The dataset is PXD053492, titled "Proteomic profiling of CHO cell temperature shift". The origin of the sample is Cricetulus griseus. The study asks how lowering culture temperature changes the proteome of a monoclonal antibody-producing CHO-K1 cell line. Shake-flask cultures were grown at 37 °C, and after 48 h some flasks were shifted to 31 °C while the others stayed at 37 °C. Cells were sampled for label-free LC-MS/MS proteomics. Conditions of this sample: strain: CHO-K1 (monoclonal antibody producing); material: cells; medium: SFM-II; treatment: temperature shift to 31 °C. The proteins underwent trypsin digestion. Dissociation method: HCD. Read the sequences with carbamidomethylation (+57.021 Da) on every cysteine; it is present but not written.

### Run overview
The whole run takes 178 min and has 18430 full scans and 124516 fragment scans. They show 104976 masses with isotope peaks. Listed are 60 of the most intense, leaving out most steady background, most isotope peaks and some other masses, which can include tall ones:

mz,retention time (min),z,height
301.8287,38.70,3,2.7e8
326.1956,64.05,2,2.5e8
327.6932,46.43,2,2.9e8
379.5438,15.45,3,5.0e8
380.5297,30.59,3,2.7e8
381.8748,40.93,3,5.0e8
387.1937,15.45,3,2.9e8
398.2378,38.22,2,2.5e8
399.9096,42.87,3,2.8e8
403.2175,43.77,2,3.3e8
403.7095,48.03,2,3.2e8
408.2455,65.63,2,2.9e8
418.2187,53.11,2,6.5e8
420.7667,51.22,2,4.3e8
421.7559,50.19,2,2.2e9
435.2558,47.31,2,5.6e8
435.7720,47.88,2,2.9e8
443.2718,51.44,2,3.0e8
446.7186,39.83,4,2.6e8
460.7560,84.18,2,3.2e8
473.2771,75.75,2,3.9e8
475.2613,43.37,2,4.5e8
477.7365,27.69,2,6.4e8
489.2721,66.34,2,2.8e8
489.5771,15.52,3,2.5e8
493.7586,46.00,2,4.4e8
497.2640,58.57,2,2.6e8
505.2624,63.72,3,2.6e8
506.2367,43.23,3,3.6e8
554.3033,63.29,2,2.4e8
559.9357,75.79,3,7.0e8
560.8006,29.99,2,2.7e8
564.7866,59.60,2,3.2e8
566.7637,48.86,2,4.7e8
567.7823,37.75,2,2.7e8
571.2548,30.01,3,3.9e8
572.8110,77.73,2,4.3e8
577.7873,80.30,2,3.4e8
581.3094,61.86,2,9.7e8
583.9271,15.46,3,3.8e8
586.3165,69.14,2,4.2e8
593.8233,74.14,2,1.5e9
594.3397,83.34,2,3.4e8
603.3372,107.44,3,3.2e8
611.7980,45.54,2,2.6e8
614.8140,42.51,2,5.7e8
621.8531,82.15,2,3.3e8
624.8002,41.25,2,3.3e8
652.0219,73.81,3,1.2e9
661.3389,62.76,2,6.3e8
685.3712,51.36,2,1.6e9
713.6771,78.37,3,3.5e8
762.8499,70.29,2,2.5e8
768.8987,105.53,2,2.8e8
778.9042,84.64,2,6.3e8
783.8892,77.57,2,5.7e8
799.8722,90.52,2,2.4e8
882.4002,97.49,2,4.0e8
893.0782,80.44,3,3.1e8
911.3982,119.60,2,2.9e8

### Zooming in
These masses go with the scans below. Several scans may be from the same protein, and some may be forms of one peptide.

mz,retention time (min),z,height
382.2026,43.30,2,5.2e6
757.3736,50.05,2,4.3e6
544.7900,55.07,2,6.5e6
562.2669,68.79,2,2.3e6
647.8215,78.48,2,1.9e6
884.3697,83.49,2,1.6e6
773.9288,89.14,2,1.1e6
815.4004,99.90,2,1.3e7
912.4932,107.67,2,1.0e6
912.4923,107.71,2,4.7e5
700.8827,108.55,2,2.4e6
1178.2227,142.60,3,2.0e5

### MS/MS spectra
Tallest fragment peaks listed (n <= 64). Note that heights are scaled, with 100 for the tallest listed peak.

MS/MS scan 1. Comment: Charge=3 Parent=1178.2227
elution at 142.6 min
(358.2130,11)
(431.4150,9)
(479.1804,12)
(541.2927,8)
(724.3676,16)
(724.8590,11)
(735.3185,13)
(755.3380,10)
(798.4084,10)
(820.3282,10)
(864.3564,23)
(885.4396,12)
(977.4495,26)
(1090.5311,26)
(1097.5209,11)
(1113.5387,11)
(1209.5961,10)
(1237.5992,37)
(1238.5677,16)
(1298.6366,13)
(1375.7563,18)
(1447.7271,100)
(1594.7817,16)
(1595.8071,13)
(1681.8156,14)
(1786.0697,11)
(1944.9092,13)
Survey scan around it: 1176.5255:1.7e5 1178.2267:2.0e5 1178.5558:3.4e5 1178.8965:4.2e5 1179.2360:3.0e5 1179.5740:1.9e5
Sequence: QTLWNELGNGLAYEDFSFPIFLLEDENETK
Reliability: strong
Other possibilities: none
Ion assignments: 735.3185 [y6] | 864.3564 [y7] | 977.4495 [y8] | 1090.5311 [y9] | 1237.5992 [y10] | 1447.7271 [y12] | 724.3676 [y12^2+] | 1594.7817 [y13] | 1681.8156 [y14] | 885.4396 [b7] | 1113.5387 [b10] | 755.3380 [b6-NH3] | 1209.5961 [b11-NH3] | 358.2130 [int(FPI)]

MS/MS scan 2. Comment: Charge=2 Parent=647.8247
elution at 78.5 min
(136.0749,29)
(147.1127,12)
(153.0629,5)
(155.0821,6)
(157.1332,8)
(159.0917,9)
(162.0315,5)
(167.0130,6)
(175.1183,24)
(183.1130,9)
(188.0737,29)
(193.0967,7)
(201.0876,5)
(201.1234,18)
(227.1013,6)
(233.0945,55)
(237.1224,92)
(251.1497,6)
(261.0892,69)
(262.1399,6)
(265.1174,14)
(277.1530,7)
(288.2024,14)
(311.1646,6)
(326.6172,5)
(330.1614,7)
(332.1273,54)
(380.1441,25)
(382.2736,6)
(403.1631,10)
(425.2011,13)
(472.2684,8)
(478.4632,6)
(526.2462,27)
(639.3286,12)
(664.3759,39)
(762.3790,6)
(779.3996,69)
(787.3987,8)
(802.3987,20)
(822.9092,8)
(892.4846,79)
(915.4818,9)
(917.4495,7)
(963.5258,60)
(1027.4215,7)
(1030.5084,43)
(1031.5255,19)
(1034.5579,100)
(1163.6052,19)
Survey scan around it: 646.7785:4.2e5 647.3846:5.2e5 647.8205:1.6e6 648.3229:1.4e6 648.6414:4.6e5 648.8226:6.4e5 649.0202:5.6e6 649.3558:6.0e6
Sequence: MEAALDNYVIR
Reliability: very strong
Other possibilities: none
Ion assignments: 175.1183 [y1] | 288.2024 [y2] | 664.3759 [y5] | 779.3996 [y6] | 892.4846 [y7] | 963.5258 [y8] | 1034.5579 [y9] | 1163.6052 [y10] | 261.0892 [b2] | 332.1273 [b3] | 403.1631 [b4] | 762.3790 [y6-NH3] | 233.0945 [a2] | 201.0876 [int(EA)] | 136.0749 [immonium Y]

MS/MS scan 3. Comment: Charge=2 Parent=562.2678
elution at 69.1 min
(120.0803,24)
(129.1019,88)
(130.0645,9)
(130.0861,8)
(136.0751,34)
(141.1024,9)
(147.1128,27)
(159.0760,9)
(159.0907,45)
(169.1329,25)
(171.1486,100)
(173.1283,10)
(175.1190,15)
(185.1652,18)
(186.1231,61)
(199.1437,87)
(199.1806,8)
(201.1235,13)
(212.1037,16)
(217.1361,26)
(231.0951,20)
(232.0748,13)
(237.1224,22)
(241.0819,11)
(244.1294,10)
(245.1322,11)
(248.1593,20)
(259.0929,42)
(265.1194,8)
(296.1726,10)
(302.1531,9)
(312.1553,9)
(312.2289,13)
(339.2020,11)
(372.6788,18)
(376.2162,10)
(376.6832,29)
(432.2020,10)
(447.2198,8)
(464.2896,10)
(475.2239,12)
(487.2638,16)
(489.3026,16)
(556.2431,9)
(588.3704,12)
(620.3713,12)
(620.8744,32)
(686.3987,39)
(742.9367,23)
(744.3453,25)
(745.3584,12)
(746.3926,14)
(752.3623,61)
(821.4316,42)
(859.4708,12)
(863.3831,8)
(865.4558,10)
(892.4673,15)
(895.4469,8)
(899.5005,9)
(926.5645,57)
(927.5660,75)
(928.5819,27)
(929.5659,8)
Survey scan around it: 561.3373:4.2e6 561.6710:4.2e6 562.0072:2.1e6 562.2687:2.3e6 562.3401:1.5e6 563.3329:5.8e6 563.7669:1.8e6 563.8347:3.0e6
Sequence: EEIPVDYMK
Reliability: very strong
Other possibilities: none
Ion assignments: 147.1128 [y1] | 556.2431 [y4] | 752.3623 [y6] | 376.6832 [y6^2+] | 865.4558 [y7] | 259.0929 [b2] | 129.1019 [y1-H2O] | 130.0861 [y1-NH3] | 241.0819 [b2-H2O] | 231.0951 [a2] | 136.0751 [immonium Y]
Apparently also in the isolation window: VVIMGAGKPAAVVLQTK/3 at m/z 561.34, with 199.1437 [b2] | 248.1593 [y2] | 312.2289 [b3] | 376.2162 [y3] | 489.3026 [y4] | 588.3704 [y5] | 926.5645 [y9]

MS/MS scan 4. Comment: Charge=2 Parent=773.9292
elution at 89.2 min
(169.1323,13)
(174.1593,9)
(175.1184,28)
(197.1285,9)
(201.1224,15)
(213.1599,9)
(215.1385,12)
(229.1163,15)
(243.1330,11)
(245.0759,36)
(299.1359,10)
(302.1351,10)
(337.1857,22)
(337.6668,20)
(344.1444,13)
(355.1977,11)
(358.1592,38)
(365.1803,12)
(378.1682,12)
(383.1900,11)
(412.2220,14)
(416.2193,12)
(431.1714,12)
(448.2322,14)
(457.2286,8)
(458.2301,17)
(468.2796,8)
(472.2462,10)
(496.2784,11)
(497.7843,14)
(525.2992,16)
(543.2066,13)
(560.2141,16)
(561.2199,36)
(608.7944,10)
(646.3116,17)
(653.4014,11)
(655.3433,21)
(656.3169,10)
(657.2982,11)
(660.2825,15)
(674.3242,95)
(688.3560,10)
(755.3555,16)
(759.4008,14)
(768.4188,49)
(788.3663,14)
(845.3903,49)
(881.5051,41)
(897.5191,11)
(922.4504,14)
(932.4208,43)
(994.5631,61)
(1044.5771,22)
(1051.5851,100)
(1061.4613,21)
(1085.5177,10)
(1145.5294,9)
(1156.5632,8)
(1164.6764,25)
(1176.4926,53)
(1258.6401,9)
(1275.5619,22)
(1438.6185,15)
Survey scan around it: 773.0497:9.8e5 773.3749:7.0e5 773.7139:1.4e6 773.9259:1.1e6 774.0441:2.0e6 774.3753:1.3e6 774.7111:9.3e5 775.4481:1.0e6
Sequence: EGPVLGPPPVASALSR
Reliability: strong
Other possibilities: none
Ion assignments: 175.1184 [y1] | 897.5191 [y9] | 994.5631 [y10] | 497.7843 [y10^2+] | 1051.5851 [y11] | 1164.6764 [y12] | 383.1900 [b4] | 496.2784 [b5] | 365.1803 [b4-H2O] | 355.1977 [a4] | 468.2796 [a5]
Apparently also in the isolation window: DLKPSNILYVDESGNPECLR/3 at m/z 773.71, with 229.1163 [b2] | 448.2322 [y3] | 655.3433 [b6] | 674.3242 [y5] | 768.4188 [b7] | 788.3663 [y6] | 845.3903 [y7] | 881.5051 [b8] | 932.4208 [y8] | 1061.4613 [y9] | 1176.4926 [y10] | 1275.5619 [y11] | 1438.6185 [y12]

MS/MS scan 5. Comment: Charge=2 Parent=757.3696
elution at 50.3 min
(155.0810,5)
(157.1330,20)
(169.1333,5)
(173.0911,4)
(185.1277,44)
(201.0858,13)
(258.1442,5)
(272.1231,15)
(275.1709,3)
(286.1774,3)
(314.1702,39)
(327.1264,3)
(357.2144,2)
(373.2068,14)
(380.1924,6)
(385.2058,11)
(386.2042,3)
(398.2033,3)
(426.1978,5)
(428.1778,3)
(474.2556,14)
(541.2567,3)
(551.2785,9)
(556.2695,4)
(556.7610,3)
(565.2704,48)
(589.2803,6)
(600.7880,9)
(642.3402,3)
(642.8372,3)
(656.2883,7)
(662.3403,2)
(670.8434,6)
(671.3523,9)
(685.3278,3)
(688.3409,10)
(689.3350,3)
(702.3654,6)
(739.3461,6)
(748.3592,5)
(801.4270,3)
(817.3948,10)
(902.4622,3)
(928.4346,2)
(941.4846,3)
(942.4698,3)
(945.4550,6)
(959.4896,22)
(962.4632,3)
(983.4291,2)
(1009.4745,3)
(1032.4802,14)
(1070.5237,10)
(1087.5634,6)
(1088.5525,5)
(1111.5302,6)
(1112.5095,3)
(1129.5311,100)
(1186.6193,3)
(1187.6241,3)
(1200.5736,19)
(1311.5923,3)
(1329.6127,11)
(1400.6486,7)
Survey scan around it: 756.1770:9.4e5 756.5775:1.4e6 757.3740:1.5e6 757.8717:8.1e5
Sequence: IAEAPSQDLDTPEK
Reliability: very strong
Other possibilities: none
Ion assignments: 373.2068 [y3] | 474.2556 [y4] | 589.2803 [y5] | 702.3654 [y6] | 817.3948 [y7] | 945.4550 [y8] | 1032.4802 [y9] | 1129.5311 [y10] | 565.2704 [y10^2+] | 1200.5736 [y11] | 600.7880 [y11^2+] | 1329.6127 [y12] | 1400.6486 [y13] | 185.1277 [b2] | 314.1702 [b3] | 385.2058 [b4] | 258.1442 [y2-H2O] | 1111.5302 [y10-H2O] | 1112.5095 [y10-NH3] | 556.2695 [y10-H2O^2+] | 556.7610 [y10-NH3^2+] | 1311.5923 [y12-H2O] | 551.2785 [b6-H2O] | 157.1330 [a2] | 286.1774 [a3] | 357.2144 [a4] | 748.3592 [p-H2O^2+] | 173.0911 [int(AE-CO)] | 201.0858 [int(AE)] | 272.1231 [int(AEA)] | 428.1778 [int(PSQD)] | 541.2567 [int(PSQDL)] | 656.2883 [int(PSQDLD)]
Apparently also in the isolation window: GDGPVQGTIHFEQK/2 at m/z 756.87, with 275.1709 [y2] | 327.1264 [b4] | 426.1978 [b5] | 688.3409 [y5] | 801.4270 [y6] | 959.4896 [y8] | 962.4632 [b10] | 1186.6193 [y10]

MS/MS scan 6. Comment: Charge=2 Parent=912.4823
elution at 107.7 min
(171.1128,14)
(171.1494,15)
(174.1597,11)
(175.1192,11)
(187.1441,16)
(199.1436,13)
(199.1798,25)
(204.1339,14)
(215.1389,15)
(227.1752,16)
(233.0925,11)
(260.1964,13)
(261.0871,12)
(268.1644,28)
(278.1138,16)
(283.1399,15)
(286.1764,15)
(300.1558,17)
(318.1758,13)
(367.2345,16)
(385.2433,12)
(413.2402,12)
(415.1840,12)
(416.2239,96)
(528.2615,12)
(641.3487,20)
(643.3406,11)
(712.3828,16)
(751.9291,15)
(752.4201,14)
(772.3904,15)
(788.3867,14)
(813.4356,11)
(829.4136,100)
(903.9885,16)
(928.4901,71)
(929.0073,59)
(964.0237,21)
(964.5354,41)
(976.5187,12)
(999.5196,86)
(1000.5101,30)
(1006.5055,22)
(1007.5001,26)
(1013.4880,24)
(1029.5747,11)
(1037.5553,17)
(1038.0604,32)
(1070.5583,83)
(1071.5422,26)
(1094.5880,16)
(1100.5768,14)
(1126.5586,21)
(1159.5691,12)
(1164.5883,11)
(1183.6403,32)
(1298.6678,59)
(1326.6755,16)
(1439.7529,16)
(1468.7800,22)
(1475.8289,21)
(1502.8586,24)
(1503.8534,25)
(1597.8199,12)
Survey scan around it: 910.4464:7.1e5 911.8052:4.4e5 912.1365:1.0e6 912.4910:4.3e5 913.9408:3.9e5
Sequence: LLEGLDLAAVGEQVPGSR
Reliability: strong
Other possibilities: none
Ion assignments: 175.1192 [y1] | 416.2239 [y4] | 772.3904 [y7] | 829.4136 [y8] | 928.4901 [y9] | 999.5196 [y10] | 1070.5583 [y11] | 1183.6403 [y12] | 1298.6678 [y13] | 1468.7800 [y15] | 1597.8199 [y16] | 227.1752 [b2] | 413.2402 [b4] | 641.3487 [b6] | 199.1798 [a2] | 385.2433 [a4] | 903.9885 [p-NH3^2+] | 171.1128 [int(GL)] | 300.1558 [int(LEG)] | 415.1840 [int(EGLD)]

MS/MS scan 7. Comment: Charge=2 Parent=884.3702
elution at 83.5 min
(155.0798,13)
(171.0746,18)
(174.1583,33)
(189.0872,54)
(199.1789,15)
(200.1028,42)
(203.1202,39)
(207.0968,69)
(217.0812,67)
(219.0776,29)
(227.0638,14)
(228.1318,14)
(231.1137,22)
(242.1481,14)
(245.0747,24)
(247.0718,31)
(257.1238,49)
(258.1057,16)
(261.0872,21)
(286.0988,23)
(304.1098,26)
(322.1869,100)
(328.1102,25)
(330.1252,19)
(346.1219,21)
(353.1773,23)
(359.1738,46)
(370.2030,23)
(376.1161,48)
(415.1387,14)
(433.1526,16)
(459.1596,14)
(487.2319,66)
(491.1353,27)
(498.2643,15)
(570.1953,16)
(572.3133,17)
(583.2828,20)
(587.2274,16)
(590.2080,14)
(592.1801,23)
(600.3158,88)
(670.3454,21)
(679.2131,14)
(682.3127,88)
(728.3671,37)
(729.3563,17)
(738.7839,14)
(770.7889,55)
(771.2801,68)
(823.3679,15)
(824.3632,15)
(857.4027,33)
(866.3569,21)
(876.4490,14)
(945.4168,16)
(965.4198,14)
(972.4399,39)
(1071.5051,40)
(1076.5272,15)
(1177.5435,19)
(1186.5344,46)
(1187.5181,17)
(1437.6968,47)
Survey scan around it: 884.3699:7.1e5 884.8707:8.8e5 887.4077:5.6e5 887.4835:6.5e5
Sequence: MVQQLQEDVDMEDTS
Reliability: very strong
Other possibilities: none
Ion assignments: 207.0968 [y2] | 231.1137 [b2] | 359.1738 [b3] | 487.2319 [b4] | 600.3158 [b5] | 728.3671 [b6] | 857.4027 [b7] | 972.4399 [b8] | 1071.5051 [b9] | 1186.5344 [b10] | 189.0872 [y2-H2O] | 304.1098 [y3-H2O] | 433.1526 [y4-H2O] | 679.2131 [y6-H2O] | 583.2828 [b5-NH3] | 203.1202 [a2] | 328.1102 [int(EDT-H2O)] | 330.1252 [int(DVD)] | 346.1219 [int(EDT)] | 376.1161 [int(DME)] | 498.2643 [int(QQLQ)]

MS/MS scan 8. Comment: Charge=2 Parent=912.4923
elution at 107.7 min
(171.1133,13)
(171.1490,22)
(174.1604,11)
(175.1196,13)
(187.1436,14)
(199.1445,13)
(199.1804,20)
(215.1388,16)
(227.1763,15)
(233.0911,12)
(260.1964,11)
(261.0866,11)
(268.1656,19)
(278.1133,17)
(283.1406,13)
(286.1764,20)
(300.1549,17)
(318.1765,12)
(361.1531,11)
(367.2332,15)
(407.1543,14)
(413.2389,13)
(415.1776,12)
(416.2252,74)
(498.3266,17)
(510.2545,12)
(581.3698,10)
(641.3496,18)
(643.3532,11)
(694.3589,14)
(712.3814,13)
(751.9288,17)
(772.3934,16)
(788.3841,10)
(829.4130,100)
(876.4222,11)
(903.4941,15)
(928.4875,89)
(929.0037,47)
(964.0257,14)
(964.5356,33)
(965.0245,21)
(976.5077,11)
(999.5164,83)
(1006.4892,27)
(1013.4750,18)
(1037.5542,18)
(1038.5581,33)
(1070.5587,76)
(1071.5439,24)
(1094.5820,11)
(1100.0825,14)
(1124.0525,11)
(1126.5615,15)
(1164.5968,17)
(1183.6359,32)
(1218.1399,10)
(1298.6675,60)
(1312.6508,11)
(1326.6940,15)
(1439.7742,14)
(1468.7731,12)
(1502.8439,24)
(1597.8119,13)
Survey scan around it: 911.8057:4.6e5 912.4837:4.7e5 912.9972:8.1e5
The same precursor as scan 6 and at about the same time. The peaks in common include that scan's y8, y9, y10, y11, y12, y13, y15 and y16.
Sequence: LLEGLDLAAVGEQVPGSR
Reliability: very strong
Other possibilities: none
Ion assignments: 175.1196 [y1] | 416.2252 [y4] | 643.3532 [y6] | 772.3934 [y7] | 829.4130 [y8] | 928.4875 [y9] | 999.5164 [y10] | 1070.5587 [y11] | 1183.6359 [y12] | 1298.6675 [y13] | 1468.7731 [y15] | 1597.8119 [y16] | 227.1763 [b2] | 413.2389 [b4] | 641.3496 [b6] | 199.1804 [a2] | 903.4941 [p-H2O^2+] | 171.1133 [int(GL)] | 300.1549 [int(LEG)]

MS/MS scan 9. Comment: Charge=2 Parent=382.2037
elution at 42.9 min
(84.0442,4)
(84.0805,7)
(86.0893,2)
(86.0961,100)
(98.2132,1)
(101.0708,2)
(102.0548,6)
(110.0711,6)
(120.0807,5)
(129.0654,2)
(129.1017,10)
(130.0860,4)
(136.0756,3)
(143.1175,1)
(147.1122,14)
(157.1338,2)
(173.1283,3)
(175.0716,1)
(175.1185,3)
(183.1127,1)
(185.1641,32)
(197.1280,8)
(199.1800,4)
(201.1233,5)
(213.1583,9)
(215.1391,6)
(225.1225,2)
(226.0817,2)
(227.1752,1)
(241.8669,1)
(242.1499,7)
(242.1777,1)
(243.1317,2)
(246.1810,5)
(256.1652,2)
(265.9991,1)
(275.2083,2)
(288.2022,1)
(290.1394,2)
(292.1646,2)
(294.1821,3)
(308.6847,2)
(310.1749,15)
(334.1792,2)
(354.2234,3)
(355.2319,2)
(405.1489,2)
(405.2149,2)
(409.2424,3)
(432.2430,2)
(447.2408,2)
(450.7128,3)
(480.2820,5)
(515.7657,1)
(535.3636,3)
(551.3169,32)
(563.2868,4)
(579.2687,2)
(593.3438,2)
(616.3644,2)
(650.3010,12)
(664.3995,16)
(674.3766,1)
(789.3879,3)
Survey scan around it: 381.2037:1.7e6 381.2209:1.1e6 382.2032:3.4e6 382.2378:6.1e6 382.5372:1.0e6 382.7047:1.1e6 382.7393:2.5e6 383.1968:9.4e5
Sequence: ISMADVK
Reliability: weak
Other possibilities: none
Ion assignments: 147.1122 [y1] | 246.1810 [y2] | 432.2430 [y4] | 563.2868 [y5] | 201.1233 [b2] | 129.1017 [y1-H2O] | 130.0860 [y1-NH3] | 183.1127 [b2-H2O] | 173.1283 [a2] | 84.0805 [immonium K-NH3] | 86.0961 [immonium L/I]
Apparently also in the isolation window: VLAAVYK/2 at m/z 382.24, with 213.1583 [b2] | 310.1749 [y2] | 355.2319 [b4] | 409.2424 [y3] | 480.2820 [y4] | 551.3169 [y5] | 664.3995 [y6]

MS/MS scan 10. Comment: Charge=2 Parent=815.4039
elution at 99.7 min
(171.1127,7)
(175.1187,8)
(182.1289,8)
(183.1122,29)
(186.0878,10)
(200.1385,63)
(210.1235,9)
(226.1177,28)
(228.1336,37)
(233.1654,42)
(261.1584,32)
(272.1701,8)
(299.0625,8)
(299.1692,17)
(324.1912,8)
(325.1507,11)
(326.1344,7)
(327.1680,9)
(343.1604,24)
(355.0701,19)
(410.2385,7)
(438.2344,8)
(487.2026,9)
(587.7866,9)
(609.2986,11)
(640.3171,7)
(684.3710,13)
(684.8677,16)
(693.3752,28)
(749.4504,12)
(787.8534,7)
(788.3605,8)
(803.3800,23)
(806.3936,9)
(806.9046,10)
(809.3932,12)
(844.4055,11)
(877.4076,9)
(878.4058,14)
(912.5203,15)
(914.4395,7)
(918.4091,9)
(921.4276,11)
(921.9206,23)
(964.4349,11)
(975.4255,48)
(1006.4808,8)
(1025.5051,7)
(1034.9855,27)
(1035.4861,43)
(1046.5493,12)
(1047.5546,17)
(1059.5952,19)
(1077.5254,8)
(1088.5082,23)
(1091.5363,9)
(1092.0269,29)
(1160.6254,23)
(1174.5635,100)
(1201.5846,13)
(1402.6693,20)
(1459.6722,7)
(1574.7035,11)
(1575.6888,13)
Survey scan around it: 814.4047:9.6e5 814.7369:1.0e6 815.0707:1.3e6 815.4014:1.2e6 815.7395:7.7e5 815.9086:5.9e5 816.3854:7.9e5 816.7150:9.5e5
Sequence: QVDIPLSGWAVECR
Reliability: very strong
Other possibilities: none
Ion assignments: 175.1187 [y1] | 877.4076 [y7] | 964.4349 [y8] | 1077.5254 [y9] | 1174.5635 [y10] | 587.7866 [y10^2+] | 1402.6693 [y12] | 228.1336 [b2] | 343.1604 [b3] | 210.1235 [b2-H2O] | 325.1507 [b3-H2O] | 326.1344 [b3-NH3] | 438.2344 [b4-H2O] | 200.1385 [a2] | 806.3936 [p-H2O^2+]
Apparently also in the isolation window: QVLGQMVIDEELLGDGHSYSPR/3 at m/z 815.07, with 272.1701 [y2] | 609.2986 [y5] | 803.3800 [y7] | 918.4091 [y8] | 975.4255 [y9] | 1088.5082 [y10] | 1459.6722 [y13] | 1574.7035 [y14]

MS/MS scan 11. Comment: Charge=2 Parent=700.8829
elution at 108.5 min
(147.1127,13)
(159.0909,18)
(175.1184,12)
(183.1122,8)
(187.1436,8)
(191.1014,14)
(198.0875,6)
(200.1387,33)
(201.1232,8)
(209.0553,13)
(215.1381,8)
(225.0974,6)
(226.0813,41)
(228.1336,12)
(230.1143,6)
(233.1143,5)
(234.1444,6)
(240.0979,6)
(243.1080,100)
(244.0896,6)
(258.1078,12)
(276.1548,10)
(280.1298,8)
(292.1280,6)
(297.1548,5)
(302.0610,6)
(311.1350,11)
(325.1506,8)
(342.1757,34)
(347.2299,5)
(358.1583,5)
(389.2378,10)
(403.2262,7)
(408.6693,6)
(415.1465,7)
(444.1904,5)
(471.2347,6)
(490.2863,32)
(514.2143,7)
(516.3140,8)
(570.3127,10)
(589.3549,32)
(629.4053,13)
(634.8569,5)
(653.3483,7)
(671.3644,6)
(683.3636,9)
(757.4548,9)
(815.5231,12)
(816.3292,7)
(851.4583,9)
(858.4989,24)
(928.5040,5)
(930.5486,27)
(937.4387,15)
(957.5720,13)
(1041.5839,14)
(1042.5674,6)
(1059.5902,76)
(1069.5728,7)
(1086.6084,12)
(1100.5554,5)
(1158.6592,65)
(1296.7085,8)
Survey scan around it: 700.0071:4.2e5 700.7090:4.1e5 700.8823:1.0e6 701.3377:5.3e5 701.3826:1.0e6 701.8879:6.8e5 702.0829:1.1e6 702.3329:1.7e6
Sequence: NQVEDLLVTLEK
Reliability: very strong
Other possibilities: none
Ion assignments: 147.1127 [y1] | 276.1548 [y2] | 389.2378 [y3] | 490.2863 [y4] | 589.3549 [y5] | 815.5231 [y7] | 930.5486 [y8] | 1059.5902 [y9] | 1158.6592 [y10] | 243.1080 [b2] | 342.1757 [b3] | 1041.5839 [y9-H2O] | 1042.5674 [y9-NH3] | 634.8569 [y11-H2O^2+] | 225.0974 [b2-H2O] | 226.0813 [b2-NH3] | 325.1506 [b3-NH3] | 183.1122 [int(VT-H2O)] | 187.1436 [int(TL-CO)] | 200.1387 [int(QV-CO)] | 201.1232 [int(VT)] | 215.1381 [int(TL)] | 228.1336 [int(QV)] | 358.1583 [int(EDL)]
Apparently also in the isolation window: EQAADTEAAQEVTQLLVER/3 at m/z 701.02, with 175.1184 [y1] | 258.1078 [b2] | 403.2262 [y3] | 516.3140 [y4] | 757.4548 [y6] | 858.4989 [y7] | 957.5720 [y8] | 1086.6084 [y9]

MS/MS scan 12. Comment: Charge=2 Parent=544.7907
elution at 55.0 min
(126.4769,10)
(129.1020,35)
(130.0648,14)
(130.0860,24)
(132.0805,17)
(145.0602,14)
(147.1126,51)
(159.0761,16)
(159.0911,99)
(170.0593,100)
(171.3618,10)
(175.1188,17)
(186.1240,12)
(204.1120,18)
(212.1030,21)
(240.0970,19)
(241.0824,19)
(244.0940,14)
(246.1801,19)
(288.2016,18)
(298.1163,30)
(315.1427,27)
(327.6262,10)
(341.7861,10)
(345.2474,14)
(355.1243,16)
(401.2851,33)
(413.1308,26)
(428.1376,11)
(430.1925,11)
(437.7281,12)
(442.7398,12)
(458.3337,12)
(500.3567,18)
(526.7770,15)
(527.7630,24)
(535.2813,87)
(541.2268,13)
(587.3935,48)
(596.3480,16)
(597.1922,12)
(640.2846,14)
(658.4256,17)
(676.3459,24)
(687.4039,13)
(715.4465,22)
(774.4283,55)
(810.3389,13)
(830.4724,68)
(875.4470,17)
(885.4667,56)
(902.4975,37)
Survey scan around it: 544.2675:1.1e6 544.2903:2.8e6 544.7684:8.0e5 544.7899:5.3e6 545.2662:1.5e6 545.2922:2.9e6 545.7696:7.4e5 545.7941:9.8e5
Sequence: WQSNDIVVK
Reliability: very strong
Other possibilities: none
Ion assignments: 147.1126 [y1] | 246.1801 [y2] | 345.2474 [y3] | 458.3337 [y4] | 687.4039 [y6] | 774.4283 [y7] | 902.4975 [y8] | 315.1427 [b2] | 129.1020 [y1-H2O] | 130.0860 [y1-NH3] | 885.4667 [y8-NH3] | 442.7398 [y8-H2O^2+] | 298.1163 [b2-NH3] | 430.1925 [int(SNDI)] | 159.0911 [immonium W]

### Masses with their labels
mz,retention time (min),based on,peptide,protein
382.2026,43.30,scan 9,ISMADVK (only a guess),"ilk, if the peptide is right"
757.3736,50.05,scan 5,IAEAPSQDLDTPEK,Pseudouridylate synthase RPUSD2 (G3HYS7)
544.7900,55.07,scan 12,WQSNDIVVK,ilk
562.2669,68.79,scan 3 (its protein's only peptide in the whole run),EEIPVDYMK,Beta-hexosaminidase (A0A061I8U9) (rests on one peptide)
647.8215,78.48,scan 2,MEAALDNYVIR,Pcca
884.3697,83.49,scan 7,MVQQLQEDVDMEDTS,Rsl24d1
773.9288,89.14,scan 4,EGPVLGPPPVASALSR,Rnf40
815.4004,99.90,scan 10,QVDIPLSGWAVECR,Pcca
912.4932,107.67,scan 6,LLEGLDLAAVGEQVPGSR,Pseudouridylate synthase RPUSD2 (G3HYS7)
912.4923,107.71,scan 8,LLEGLDLAAVGEQVPGSR,Pseudouridylate synthase RPUSD2 (G3HYS7)
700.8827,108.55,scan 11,NQVEDLLVTLEK,Ncstn
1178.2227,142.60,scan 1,QTLWNELGNGLAYEDFSFPIFLLEDENETK,Ncstn

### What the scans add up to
- Scans 1 and 11: 2 peptides of Nicastrin (Ncstn, A0A8C2QG42). These scans cover residues 161-190 and 392-403 of its 709 residues.
- Scans 2 and 10: 2 peptides of Propionyl-CoA carboxylase alpha chain, mitochondrial (Pcca, A0A8C2M6S9). These scans cover residues 381-394 and 461-471 of its 723 residues.
- Scans 5, 6 and 8: 2 peptides of Pseudouridylate synthase RPUSD2 (I79_016219, G3HYS7). These scans cover residues 82-99 and 494-507 of its 568 residues.